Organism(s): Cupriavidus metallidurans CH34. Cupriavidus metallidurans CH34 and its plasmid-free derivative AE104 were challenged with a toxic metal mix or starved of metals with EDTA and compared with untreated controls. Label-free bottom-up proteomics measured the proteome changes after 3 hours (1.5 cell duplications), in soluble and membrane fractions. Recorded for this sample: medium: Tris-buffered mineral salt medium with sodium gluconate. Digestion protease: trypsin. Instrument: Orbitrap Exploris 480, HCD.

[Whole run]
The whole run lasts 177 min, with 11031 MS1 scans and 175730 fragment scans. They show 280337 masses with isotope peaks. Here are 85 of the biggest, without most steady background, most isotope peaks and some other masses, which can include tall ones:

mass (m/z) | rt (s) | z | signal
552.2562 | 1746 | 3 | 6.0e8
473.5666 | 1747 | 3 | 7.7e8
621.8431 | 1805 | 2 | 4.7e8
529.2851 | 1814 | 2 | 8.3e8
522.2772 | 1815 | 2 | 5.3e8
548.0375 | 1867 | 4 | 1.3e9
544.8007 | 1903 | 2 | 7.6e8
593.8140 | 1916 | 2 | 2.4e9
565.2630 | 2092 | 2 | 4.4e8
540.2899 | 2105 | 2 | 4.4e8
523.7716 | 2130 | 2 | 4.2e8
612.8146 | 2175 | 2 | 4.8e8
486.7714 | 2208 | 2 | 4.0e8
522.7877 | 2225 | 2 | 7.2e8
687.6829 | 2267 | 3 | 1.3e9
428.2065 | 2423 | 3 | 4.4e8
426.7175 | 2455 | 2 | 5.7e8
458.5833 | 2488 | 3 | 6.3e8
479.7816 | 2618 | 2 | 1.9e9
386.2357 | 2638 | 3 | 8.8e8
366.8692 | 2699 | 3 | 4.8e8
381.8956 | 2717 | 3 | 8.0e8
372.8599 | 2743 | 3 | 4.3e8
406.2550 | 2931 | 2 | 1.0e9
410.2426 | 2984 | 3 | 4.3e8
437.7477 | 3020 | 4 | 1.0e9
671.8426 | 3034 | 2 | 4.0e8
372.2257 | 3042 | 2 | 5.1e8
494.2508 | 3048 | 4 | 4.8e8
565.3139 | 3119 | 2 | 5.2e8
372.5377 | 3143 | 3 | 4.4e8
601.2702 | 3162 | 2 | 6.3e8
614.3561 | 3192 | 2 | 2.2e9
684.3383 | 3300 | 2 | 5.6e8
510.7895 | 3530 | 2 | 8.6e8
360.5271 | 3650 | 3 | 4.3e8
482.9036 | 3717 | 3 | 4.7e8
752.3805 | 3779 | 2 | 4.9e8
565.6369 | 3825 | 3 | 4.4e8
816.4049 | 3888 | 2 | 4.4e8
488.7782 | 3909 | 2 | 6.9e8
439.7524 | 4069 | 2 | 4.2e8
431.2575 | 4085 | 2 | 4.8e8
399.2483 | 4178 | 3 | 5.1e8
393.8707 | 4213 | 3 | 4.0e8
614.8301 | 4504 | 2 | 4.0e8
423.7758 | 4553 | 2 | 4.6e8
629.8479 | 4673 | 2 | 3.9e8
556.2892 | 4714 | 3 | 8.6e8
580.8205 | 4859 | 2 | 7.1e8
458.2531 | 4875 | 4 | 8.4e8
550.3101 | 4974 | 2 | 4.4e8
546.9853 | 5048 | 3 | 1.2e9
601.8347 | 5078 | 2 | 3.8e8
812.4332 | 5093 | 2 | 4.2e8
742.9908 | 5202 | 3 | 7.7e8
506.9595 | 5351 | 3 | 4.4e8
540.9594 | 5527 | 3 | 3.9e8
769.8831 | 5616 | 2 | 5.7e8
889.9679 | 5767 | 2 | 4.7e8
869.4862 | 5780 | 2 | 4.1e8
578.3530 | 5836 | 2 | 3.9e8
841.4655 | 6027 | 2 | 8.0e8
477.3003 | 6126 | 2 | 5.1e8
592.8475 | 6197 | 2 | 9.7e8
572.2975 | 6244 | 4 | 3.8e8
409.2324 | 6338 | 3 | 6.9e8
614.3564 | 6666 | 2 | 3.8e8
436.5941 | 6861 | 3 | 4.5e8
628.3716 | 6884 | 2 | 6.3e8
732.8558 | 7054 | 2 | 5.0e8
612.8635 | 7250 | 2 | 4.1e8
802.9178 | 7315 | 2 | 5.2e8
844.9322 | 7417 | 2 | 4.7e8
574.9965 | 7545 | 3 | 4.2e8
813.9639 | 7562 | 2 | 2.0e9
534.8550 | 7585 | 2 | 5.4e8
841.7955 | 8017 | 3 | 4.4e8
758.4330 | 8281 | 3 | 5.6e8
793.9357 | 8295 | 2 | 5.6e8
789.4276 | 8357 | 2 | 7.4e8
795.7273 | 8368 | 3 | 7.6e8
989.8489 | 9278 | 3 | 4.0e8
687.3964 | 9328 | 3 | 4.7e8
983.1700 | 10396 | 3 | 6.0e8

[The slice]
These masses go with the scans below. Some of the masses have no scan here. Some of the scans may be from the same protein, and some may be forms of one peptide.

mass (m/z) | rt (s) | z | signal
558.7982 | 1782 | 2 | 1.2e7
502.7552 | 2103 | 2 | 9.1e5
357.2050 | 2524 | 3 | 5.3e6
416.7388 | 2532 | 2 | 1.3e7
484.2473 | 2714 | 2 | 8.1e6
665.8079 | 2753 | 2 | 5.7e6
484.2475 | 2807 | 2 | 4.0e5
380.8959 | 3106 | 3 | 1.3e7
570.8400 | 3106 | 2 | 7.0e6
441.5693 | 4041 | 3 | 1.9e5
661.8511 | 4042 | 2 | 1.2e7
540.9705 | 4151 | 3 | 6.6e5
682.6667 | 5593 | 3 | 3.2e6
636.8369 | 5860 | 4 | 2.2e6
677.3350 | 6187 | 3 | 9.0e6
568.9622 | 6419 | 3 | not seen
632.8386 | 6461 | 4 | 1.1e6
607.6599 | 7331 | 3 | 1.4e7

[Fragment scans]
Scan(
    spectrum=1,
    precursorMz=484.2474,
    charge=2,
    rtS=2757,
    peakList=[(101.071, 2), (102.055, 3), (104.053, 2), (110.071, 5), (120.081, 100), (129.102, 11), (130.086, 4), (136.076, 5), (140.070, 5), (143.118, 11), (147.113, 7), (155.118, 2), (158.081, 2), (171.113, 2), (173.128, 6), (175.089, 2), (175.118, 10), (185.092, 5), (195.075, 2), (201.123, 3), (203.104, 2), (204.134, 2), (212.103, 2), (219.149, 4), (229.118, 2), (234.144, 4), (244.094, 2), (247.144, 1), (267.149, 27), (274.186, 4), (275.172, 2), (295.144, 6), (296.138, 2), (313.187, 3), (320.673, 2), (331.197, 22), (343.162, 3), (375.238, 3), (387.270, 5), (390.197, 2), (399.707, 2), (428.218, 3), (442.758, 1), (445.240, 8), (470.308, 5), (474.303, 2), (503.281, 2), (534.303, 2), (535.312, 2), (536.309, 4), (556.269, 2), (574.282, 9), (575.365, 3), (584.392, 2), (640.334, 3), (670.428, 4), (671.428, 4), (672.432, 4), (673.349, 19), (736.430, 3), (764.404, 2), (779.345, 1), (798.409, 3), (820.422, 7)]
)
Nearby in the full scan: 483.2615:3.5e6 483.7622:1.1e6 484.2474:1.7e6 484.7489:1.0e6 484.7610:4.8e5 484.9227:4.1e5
Annotation: 147.113 is y1; 234.144 is y2; 331.197 is y3; 445.240 is y4; 574.282 is y5; 673.349 is y6; 820.422 is y7; 295.144 is b2; 129.102 is y1-H2O; 130.086 is y1-NH3; 313.187 is y3-H2O; 428.218 is y4-NH3; 556.269 is y5-H2O; 267.149 is a2; 185.092 is int PS; 201.123 is int VE-CO; 212.103 is int NP; 219.149 is int FV-CO; 229.118 is int VE; 244.094 is int EN; 247.144 is int FV; 343.162 is int VEN; 102.055 is immonium E; 120.081 is immonium F
Possible sequences:
  FFVENPSK [confident]

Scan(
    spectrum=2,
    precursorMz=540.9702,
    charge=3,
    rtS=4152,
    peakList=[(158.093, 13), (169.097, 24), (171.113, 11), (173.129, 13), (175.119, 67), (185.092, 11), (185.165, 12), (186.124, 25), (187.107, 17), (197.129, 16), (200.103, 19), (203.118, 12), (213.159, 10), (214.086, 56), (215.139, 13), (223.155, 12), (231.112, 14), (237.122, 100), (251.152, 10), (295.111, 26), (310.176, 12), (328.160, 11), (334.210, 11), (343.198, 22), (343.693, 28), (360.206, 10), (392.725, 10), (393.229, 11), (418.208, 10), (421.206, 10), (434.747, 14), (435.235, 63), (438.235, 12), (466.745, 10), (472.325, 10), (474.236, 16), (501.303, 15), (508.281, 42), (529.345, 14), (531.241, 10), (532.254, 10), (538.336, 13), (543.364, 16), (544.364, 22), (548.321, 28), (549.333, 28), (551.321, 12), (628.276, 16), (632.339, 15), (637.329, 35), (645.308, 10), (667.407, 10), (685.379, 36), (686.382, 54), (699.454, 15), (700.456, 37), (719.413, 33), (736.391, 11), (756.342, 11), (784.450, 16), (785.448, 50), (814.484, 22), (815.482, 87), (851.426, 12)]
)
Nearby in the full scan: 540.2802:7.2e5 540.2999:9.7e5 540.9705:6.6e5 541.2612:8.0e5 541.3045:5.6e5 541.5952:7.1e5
Annotation: 310.176 is y2; 438.235 is y3; 637.329 is y5; 851.426 is y7; 421.206 is y3-NH3; 538.336 is b5-H2O; 434.747 is b8-NH3++
Possible sequences:
  IK[+57.0215]AVSLTDVAQQYK [doubtful]
  [+57.0215]-IKAVSLTDVAQQYK [doubtful]

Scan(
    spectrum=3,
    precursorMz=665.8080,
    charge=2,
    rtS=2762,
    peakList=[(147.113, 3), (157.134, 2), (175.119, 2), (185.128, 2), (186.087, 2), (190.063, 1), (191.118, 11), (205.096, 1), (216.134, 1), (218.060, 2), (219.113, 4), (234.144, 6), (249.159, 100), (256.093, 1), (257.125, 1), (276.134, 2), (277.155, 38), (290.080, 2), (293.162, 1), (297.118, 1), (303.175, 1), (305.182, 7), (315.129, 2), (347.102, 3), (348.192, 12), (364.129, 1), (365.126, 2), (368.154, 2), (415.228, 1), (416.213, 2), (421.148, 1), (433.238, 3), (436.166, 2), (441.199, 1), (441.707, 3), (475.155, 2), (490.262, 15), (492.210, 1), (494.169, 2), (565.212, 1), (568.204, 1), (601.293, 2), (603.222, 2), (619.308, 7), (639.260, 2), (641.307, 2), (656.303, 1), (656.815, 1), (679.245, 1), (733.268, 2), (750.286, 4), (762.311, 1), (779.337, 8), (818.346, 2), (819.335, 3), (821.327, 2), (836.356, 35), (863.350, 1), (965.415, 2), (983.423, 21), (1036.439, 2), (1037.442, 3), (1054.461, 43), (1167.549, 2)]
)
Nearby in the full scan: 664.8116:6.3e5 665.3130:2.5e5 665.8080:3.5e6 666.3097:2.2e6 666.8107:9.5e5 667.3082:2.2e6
Annotation: 147.113 is y1; 234.144 is y2; 305.182 is y3; 433.238 is y4; 490.262 is y5; 619.308 is y6; 779.337 is y7; 836.356 is y8; 983.423 is y9; 492.210 is y9++; 1054.461 is y10; 1167.549 is y11; 277.155 is b2; 348.192 is b3; 216.134 is y2-H2O; 415.228 is y4-H2O; 416.213 is y4-NH3; 601.293 is y6-H2O; 762.311 is y7-NH3; 818.346 is y8-H2O; 819.335 is y8-NH3; 965.415 is y9-H2O; 1036.439 is y10-H2O; 1037.442 is y10-NH3; 249.159 is a2; 157.134 is int IA-CO; 185.128 is int IA; 186.087 is int GQ; 190.063 is int GC[+57.0215]-CO; 191.118 is int AF-CO; 205.096 is int FG; 218.060 is int GC[+57.0215]; 219.113 is int AF; 257.125 is int GQA; 276.134 is int AFG; 290.080 is int C[+57.0215]E; 297.118 is int EGQ-H2O; 315.129 is int EGQ; 347.102 is int GC[+57.0215]E; 365.126 is int FGC[+57.0215]; 436.166 is int AFGC[+57.0215]; 494.169 is int FGC[+57.0215]E
Possible sequences:
  YIAFGC[+57.0215]EGQASK [confident]

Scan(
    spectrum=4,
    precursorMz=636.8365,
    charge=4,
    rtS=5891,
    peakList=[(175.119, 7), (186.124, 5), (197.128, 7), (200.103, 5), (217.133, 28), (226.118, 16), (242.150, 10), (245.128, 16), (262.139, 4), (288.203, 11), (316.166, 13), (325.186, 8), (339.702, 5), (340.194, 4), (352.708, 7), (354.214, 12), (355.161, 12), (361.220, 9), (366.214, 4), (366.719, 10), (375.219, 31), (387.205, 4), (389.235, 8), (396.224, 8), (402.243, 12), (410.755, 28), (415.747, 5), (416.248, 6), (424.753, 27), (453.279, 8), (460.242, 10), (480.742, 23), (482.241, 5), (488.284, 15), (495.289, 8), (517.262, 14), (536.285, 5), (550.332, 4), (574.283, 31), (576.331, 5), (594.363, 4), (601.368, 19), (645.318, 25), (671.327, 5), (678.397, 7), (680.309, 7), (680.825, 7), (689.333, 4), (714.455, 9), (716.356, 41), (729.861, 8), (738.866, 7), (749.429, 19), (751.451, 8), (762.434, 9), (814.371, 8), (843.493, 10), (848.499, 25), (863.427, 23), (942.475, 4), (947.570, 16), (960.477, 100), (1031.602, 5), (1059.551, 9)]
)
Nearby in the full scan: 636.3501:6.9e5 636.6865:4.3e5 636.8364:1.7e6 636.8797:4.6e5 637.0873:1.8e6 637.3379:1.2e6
Annotation: 175.119 is y1; 288.203 is y2; 488.284 is y4; 601.368 is y5; 714.455 is y6; 843.493 is y7; 325.186 is b3; 1059.551 is b9; 689.333 is b13++; 738.866 is b14++; 680.825 is b13-NH3++; 729.861 is b14-H2O++
Possible sequences:
  IPNTHLVM[+15.9949]HGSSSVPQELLAEIR [fairly confident]

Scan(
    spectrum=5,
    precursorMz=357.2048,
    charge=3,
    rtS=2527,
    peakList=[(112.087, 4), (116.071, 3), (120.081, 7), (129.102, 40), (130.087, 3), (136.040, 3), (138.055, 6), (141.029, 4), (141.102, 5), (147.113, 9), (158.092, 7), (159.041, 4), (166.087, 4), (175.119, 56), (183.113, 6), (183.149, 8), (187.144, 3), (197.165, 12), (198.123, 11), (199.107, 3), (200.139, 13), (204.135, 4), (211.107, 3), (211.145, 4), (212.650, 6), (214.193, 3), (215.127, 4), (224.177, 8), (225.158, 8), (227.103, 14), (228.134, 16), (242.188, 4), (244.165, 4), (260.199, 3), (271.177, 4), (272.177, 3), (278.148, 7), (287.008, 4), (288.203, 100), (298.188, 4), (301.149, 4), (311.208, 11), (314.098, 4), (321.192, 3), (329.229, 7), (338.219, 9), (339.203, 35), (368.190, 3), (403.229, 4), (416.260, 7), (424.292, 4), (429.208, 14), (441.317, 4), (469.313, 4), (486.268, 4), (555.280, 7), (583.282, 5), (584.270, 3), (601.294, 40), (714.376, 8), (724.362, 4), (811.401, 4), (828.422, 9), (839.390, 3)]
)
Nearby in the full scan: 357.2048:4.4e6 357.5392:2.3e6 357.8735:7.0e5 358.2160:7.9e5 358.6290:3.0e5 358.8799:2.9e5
Annotation: 175.119 is y1; 288.203 is y2; 403.229 is y3; 486.268 is y4; 601.294 is y5; 301.149 is y5++; 714.376 is y6; 828.422 is y7; 242.188 is b2; 469.313 is b4; 158.092 is y1-NH3; 271.177 is y2-NH3; 583.282 is y5-H2O; 584.270 is y5-NH3; 811.401 is y7-NH3; 224.177 is b2-H2O; 225.158 is b2-NH3; 338.219 is b3-H2O; 339.203 is b3-NH3; 214.193 is a2; 441.317 is a4; 200.139 is int IN-CO; 228.134 is int IN; 314.098 is int DT[-18.0106]D; 112.087 is immonium R-NH3
Possible sequences:
  KINIDT[-18.0106]DIR [tentative]
  KINID[-18.0106]TDIR [doubtful]
  KINIDTD[-18.0106]IR [doubtful]

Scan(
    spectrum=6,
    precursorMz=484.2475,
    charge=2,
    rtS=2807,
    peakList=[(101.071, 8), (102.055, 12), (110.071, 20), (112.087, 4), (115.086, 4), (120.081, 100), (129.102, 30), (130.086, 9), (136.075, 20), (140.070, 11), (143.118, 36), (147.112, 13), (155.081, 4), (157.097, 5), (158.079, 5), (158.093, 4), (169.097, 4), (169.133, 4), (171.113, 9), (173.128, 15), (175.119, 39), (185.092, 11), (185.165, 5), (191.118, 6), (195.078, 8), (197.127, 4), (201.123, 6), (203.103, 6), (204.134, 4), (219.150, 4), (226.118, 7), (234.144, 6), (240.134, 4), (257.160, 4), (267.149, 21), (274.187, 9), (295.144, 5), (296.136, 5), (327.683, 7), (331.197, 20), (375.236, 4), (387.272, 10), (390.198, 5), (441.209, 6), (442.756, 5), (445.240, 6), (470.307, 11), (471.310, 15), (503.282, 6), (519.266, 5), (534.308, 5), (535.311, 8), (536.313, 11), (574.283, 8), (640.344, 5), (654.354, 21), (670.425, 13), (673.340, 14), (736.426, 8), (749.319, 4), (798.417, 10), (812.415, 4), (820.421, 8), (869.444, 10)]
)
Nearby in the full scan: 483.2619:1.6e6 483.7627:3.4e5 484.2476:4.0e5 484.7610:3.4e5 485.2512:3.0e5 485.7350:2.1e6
Same precursor as scan 1. The peaks in common include scan 1's b2, y1, y2, y3, y4, y5 and y7.
Annotation: 147.112 is y1; 234.144 is y2; 331.197 is y3; 445.240 is y4; 574.283 is y5; 820.421 is y7; 295.144 is b2; 129.102 is y1-H2O; 130.086 is y1-NH3; 267.149 is a2; 102.055 is immonium E; 120.081 is immonium F
Possible sequences:
  FFVENPSK [confident]

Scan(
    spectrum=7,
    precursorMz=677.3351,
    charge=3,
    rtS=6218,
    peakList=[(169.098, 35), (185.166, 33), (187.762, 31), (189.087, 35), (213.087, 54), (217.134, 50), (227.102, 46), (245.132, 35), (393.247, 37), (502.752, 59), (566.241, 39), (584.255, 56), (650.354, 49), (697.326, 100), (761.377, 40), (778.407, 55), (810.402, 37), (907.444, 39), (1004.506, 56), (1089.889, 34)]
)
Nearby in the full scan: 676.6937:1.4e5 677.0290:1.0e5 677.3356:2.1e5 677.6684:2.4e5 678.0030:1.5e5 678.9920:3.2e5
Annotation: 393.247 is y3; 650.354 is y6; 778.407 is y7; 907.444 is y8; 1004.506 is y9; 502.752 is y9++; 584.255 is b5; 697.326 is b6; 810.402 is b7; 761.377 is y7-NH3; 566.241 is b5-H2O; 213.087 is int DP; 217.134 is int ML-CO; 227.102 is int PE; 245.132 is int ML
Possible sequences:
  LDHSMLLTDPEQAADFVK [fairly confident]

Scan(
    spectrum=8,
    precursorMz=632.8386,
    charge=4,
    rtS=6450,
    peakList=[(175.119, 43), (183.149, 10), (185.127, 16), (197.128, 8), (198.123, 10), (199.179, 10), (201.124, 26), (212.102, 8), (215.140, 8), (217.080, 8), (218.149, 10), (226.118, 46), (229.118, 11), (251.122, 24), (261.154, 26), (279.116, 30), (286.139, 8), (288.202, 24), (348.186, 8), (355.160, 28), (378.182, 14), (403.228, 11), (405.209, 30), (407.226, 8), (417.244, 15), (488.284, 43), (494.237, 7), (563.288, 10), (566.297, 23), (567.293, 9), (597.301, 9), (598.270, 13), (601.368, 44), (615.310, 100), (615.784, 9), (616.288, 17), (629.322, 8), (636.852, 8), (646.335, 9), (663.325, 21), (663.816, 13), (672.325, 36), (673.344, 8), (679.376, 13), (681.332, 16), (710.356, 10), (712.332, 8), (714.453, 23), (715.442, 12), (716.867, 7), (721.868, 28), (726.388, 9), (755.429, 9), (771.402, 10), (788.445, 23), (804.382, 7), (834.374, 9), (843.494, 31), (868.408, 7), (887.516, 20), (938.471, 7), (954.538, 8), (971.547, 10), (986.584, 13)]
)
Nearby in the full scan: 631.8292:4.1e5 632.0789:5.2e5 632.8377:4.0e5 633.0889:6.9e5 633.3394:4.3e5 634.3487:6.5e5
Relative to scan 4, this peptide measures about 15.99 Da lighter. Recurring here: scan 4's y1, y2, y4, y5, y6 and y7. Shifted by that mass, divided by the ion's charge: that scan's b13++ to 681.332.
Annotation: 175.119 is y1; 288.202 is y2; 417.244 is y3; 488.284 is y4; 601.368 is y5; 714.453 is y6; 843.494 is y7; 971.547 is y8; 563.288 is b5; 681.332 is b13++; 954.538 is y8-NH3; 672.325 is b13-H2O++; 721.868 is b14-H2O++; 183.149 is a2; 355.160 is int PQE
Possible sequences:
  IPNTHLVMHGSSSVPQELLAEIR [fairly confident]

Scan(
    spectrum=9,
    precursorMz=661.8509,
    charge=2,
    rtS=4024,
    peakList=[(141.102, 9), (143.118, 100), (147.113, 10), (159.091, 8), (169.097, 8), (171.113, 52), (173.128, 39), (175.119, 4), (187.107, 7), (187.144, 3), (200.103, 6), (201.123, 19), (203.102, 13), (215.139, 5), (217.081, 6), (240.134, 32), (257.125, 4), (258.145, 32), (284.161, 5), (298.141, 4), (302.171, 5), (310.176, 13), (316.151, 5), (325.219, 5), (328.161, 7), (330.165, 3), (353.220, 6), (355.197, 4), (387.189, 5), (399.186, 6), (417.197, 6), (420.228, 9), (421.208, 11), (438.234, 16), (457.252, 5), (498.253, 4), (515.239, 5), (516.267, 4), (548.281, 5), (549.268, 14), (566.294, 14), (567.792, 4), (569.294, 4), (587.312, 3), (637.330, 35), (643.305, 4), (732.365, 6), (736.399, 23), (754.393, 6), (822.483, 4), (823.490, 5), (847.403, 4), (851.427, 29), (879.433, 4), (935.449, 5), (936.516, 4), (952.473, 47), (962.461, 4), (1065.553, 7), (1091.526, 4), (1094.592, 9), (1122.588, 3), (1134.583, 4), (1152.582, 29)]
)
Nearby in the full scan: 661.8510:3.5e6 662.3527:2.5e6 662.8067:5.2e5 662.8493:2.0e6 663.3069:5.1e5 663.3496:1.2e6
Annotation: 147.113 is y1; 310.176 is y2; 438.234 is y3; 566.294 is y4; 637.330 is y5; 736.399 is y6; 851.427 is y7; 952.473 is y8; 1065.553 is y9; 1152.582 is y10; 171.113 is b2; 258.145 is b3; 421.208 is y3-NH3; 548.281 is y4-H2O; 549.268 is y4-NH3; 935.449 is y8-NH3; 1134.583 is y10-H2O; 567.792 is y10-H2O++; 240.134 is b3-H2O; 353.220 is b4-H2O; 569.294 is b6-H2O; 143.118 is a2; 169.097 is int VS-H2O; 173.128 is int SL-CO; 187.107 is int VS; 187.144 is int LT-CO; 200.103 is int AQ; 201.123 is int SL; 215.139 is int LT; 217.081 is int TD; 257.125 is int QQ; 284.161 is int SLT-H2O; 298.141 is int TDV-H2O; 302.171 is int SLT; 316.151 is int TDV; 328.161 is int AQQ; 330.165 is int LTD; 387.189 is int TDVA; 417.197 is int SLTD
Possible sequences:
  AVSLTDVAQQYK [confident]

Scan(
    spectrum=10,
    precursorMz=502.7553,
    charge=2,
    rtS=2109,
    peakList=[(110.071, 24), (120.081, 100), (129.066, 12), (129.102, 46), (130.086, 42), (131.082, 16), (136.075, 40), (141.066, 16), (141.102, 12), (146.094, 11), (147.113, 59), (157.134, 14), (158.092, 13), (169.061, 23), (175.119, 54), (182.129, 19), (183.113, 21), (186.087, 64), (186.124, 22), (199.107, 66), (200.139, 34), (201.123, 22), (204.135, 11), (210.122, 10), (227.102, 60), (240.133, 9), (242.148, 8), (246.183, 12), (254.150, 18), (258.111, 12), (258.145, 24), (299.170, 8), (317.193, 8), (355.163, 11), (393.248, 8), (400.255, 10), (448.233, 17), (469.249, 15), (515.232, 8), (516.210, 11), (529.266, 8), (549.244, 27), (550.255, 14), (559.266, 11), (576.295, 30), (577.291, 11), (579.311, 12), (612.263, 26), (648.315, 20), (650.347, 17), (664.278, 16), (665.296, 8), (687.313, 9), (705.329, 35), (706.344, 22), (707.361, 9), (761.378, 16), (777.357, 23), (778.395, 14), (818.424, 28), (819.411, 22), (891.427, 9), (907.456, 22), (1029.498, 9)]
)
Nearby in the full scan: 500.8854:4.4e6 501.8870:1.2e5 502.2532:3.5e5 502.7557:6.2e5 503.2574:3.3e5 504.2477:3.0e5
Compared with scan 7, this peptide measures about 1025.49 Da lighter. The peaks in common include that scan's y3, y6, y7 and y8.
Annotation: 147.113 is y1; 246.183 is y2; 393.248 is y3; 579.311 is y5; 650.347 is y6; 778.395 is y7; 907.456 is y8; 227.102 is b2; 355.163 is b3; 612.263 is b6; 129.102 is y1-H2O; 130.086 is y1-NH3; 761.378 is y7-NH3; 199.107 is a2; 120.081 is immonium F
Possible sequences:
  PEQAADFVK [confident]

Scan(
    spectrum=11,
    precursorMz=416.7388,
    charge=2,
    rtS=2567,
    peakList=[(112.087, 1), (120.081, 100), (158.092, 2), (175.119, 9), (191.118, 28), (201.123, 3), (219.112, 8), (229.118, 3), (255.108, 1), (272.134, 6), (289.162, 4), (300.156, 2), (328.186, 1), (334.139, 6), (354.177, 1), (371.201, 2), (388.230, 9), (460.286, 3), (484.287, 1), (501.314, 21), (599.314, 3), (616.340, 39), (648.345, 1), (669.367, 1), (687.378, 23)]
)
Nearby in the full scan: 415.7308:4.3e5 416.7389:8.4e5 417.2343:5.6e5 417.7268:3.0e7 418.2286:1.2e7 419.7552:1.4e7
Annotation: 175.119 is y1; 648.345 is y6; 158.092 is y1-NH3; 112.087 is immonium R-NH3
Possible sequences:
  LAMTGAIR [tentative]
Apparently also in the isolation window: FADLVNR (2+), giving 219.112 is b2; 289.162 is y2; 334.139 is b3; 388.230 is y3; 501.314 is y4; 616.340 is y5; 687.378 is y6

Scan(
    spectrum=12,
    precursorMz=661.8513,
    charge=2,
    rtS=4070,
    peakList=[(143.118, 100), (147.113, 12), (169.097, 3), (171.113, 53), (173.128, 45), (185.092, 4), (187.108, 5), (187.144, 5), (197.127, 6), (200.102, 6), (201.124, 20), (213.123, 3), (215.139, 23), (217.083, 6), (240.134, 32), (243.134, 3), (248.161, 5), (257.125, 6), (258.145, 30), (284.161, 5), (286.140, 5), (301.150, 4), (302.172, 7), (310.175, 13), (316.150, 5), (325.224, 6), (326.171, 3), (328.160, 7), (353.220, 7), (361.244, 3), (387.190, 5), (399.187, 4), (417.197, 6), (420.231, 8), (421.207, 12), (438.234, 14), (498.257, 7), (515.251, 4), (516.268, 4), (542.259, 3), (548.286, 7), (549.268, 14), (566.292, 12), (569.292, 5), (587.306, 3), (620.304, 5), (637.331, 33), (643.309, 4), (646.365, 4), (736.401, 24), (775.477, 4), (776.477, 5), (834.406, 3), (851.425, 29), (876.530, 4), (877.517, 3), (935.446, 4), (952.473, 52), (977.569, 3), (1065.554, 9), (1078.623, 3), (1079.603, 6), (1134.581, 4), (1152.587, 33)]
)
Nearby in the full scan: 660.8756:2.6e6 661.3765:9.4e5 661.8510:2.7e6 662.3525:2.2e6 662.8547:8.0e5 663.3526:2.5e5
The same precursor as scan 9. The peaks in common include that scan's y3, y4, y5, y6, y7, y8, y9 and y10.
Annotation: 147.113 is y1; 310.175 is y2; 438.234 is y3; 566.292 is y4; 637.331 is y5; 736.401 is y6; 851.425 is y7; 952.473 is y8; 1065.554 is y9; 1152.587 is y10; 171.113 is b2; 258.145 is b3; 587.306 is b6; 421.207 is y3-NH3; 548.286 is y4-H2O; 549.268 is y4-NH3; 620.304 is y5-NH3; 935.446 is y8-NH3; 1134.581 is y10-H2O; 240.134 is b3-H2O; 353.220 is b4-H2O; 569.292 is b6-H2O; 143.118 is a2; 169.097 is int VS-H2O; 173.128 is int SL-CO; 187.108 is int VS; 187.144 is int LT-CO; 197.127 is int LT-H2O; 200.102 is int AQ; 201.124 is int SL; 215.139 is int LT; 217.083 is int TD; 257.125 is int QQ; 284.161 is int SLT-H2O; 286.140 is int DVA; 302.172 is int SLT; 316.150 is int TDV; 328.160 is int AQQ; 387.190 is int TDVA; 417.197 is int SLTD
Possible sequences:
  AVSLTDVAQQYK [confident]

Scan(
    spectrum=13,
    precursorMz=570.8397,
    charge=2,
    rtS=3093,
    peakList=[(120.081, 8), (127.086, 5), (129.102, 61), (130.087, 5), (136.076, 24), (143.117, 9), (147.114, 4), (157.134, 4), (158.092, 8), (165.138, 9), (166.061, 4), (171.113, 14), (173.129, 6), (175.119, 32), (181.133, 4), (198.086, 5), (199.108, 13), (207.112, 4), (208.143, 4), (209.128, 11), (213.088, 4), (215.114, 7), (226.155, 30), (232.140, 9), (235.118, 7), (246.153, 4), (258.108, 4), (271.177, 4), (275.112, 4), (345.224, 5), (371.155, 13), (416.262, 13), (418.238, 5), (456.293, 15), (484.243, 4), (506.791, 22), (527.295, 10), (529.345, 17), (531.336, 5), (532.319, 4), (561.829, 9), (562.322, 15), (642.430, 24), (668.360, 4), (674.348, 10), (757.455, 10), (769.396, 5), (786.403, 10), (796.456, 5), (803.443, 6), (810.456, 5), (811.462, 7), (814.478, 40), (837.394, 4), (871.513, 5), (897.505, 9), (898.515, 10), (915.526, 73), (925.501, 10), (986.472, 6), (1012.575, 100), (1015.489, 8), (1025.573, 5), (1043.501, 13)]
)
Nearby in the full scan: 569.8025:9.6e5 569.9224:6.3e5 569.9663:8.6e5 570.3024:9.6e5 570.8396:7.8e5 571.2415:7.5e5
Annotation: 175.119 is y1; 232.140 is y2; 345.224 is y3; 416.262 is y4; 529.345 is y5; 642.430 is y6; 757.455 is y7; 814.478 is y8; 915.526 is y9; 1012.575 is y10; 506.791 is y10++; 226.155 is b2; 796.456 is b8; 158.092 is y1-NH3; 215.114 is y2-NH3; 208.143 is b2-H2O; 209.128 is b2-NH3; 561.829 is precursor-H2O++; 562.322 is precursor-NH3++; 143.117 is int IG-CO; 171.113 is int IG; 199.108 is int PT; 371.155 is int PTGD; 484.243 is int PTGDI
Possible sequences:
  KPTGDILAIGR [confident]

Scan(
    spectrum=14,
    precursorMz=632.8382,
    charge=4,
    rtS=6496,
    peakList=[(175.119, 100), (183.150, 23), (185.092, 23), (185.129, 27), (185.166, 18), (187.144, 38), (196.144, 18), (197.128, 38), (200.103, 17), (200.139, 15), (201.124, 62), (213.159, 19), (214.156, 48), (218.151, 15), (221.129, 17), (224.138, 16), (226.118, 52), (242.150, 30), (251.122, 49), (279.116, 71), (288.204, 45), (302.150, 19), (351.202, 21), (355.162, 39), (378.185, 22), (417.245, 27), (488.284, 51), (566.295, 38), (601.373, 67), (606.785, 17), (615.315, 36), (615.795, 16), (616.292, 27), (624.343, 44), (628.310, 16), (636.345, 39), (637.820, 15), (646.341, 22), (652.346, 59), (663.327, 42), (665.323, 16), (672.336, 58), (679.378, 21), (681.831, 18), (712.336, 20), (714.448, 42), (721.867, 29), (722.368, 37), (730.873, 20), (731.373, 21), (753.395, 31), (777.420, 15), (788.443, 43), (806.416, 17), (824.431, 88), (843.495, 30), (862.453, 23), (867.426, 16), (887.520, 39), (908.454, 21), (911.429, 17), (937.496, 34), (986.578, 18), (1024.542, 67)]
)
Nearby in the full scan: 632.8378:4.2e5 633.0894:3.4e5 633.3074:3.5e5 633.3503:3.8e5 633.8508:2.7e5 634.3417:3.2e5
The same precursor as scan 8. The peaks in common include that scan's y1, y2, y3, y4, y5, y6 and y7.
Annotation: 175.119 is y1; 288.204 is y2; 417.245 is y3; 488.284 is y4; 601.373 is y5; 714.448 is y6; 843.495 is y7; 637.820 is b12++; 730.873 is b14++; 672.336 is b13-H2O++; 721.867 is b14-H2O++; 722.368 is b14-NH3++; 183.150 is a2; 355.162 is int PQE; 731.373 is b14++ isotope
Possible sequences:
  IPNTHLVMHGSSSVPQELLAEIR [fairly confident]
Apparently also in the isolation window: QLSIATPFGGFK (2+), giving 242.150 is b2; 351.202 is y3; 652.346 is y6; 753.395 is y7; 824.431 is y8; 1024.542 is y10

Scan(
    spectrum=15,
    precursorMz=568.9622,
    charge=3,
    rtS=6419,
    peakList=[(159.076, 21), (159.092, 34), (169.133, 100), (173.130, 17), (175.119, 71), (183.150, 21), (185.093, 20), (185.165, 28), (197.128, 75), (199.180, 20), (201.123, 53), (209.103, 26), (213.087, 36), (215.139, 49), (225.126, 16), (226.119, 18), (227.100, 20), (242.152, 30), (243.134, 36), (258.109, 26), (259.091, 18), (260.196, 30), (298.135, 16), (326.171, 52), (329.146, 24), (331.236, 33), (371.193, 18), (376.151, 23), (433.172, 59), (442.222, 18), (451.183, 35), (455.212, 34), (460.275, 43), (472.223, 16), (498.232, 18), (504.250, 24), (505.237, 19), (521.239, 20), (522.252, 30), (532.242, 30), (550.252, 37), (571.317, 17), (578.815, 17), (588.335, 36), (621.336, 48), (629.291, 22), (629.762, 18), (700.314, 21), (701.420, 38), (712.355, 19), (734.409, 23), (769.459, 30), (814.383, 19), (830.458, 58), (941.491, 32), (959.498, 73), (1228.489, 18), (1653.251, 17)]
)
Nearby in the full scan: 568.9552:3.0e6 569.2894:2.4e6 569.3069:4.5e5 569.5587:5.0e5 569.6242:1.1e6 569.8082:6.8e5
Annotation: 260.196 is y2; 331.236 is y3; 460.275 is y4; 588.335 is y5; 701.420 is y6; 830.458 is y7; 959.498 is y8; 451.183 is b4; 550.252 is b5; 571.317 is y5-NH3; 941.491 is y8-H2O; 213.087 is b2-H2O; 376.151 is b3-H2O; 433.172 is b4-H2O; 532.242 is b5-H2O; 629.291 is b6-H2O; 522.252 is a5; 326.171 is int PVE; 329.146 is int QEA; 371.193 is int EIQ; 455.212 is int PVEE
Possible sequences:
  ETYGVPVEEIQEAIK [confident]

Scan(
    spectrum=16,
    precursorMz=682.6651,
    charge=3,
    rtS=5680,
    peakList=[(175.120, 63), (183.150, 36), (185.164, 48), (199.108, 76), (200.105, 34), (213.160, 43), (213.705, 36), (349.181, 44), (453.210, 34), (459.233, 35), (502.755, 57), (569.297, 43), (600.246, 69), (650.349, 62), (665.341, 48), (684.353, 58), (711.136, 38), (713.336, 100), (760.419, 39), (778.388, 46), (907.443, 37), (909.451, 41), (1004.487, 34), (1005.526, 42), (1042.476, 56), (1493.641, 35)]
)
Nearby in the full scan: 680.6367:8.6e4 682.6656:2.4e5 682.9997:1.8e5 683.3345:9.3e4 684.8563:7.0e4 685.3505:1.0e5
Against scan 7, the neutral mass is about 15.99 Da heavier. Recurring here: that scan's y6, y8, y9 and y9++. Moved by the same mass: that scan's b5 to 600.246.
Annotation: 650.349 is y6; 907.443 is y8; 1004.487 is y9; 502.755 is y9++; 909.451 is y16++; 453.210 is b4; 600.246 is b5; 713.336 is b6; 1042.476 is b9
Possible sequences:
  LDHSM[+15.9949]LLTDPEQAADFVK [fairly confident]

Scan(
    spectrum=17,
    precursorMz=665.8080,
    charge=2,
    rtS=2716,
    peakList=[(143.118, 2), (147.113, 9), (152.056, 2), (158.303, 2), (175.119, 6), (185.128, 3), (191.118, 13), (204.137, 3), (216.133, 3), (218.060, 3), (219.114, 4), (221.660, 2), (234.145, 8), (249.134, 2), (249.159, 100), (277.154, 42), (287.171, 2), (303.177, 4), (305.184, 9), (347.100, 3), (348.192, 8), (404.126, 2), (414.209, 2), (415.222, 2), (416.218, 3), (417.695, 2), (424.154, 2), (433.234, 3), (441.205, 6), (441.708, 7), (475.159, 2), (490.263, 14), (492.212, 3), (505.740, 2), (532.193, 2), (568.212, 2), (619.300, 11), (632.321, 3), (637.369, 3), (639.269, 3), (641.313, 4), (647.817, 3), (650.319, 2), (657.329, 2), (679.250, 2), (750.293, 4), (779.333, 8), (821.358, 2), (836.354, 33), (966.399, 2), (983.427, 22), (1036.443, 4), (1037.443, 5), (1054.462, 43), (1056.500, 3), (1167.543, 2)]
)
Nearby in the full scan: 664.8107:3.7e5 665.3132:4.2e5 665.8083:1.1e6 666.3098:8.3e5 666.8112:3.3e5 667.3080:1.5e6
Same precursor as scan 3. Shared peaks include that scan's y5, y6, y7, y8, y9, y9++, y10 and y11.
Annotation: 147.113 is y1; 234.145 is y2; 305.184 is y3; 490.263 is y5; 619.300 is y6; 779.333 is y7; 836.354 is y8; 983.427 is y9; 492.212 is y9++; 1054.462 is y10; 1167.543 is y11; 277.154 is b2; 348.192 is b3; 216.133 is y2-H2O; 287.171 is y3-H2O; 416.218 is y4-NH3; 966.399 is y9-NH3; 1036.443 is y10-H2O; 1037.443 is y10-NH3; 249.159 is a2; 185.128 is int IA; 191.118 is int AF-CO; 218.060 is int GC[+57.0215]; 219.114 is int AF; 347.100 is int GC[+57.0215]E; 475.159 is int C[+57.0215]EGQ
Possible sequences:
  YIAFGC[+57.0215]EGQASK [confident]

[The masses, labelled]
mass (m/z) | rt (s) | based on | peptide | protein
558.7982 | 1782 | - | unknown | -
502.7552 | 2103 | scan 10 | PEQAADFVK | cbbA3
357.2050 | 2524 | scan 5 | KINIDT[-18.0106]DIR (site uncertain) | cbbA3
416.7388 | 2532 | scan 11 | LAMTGAIR (uncertain) | cbbA3, if the peptide is right
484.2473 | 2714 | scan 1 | FFVENPSK | cbbA3
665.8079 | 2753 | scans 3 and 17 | YIAFGC[+57.0215]EGQASK | cbbA3
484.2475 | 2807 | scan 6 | FFVENPSK | cbbA3
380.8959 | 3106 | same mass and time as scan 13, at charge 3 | KPTGDILAIGR | cbbA3
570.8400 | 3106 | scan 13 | KPTGDILAIGR | cbbA3
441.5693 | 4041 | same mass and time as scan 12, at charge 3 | AVSLTDVAQQYK | cbbA3
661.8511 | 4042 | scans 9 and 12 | AVSLTDVAQQYK | cbbA3
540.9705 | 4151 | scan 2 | IK[+57.0215]AVSLTDVAQQYK (only a guess) | cbbA3, if the peptide is right
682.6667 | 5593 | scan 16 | LDHSM[+15.9949]LLTDPEQAADFVK | cbbA3
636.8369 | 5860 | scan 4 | IPNTHLVM[+15.9949]HGSSSVPQELLAEIR | cbbA3
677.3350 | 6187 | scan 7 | LDHSMLLTDPEQAADFVK | cbbA3
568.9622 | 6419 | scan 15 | ETYGVPVEEIQEAIK | cbbA3
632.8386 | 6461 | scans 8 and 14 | IPNTHLVMHGSSSVPQELLAEIR | cbbA3
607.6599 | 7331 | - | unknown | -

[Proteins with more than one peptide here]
- Scans 1, 3, 4, 5, 6, 7, 8, 9, 10, 12, 13, 14, 15, 16 and 17: 9 peptides of Fructose-1,6-bisphosphate aldolase (cbbA3, Q1LR37). These scans cover residues 166-183, 206-216, 224-246, 254-268, 273-281, 291-298, 320-331 and 334-345 of its 354 residues. Scans 2 and 11 may belong here too.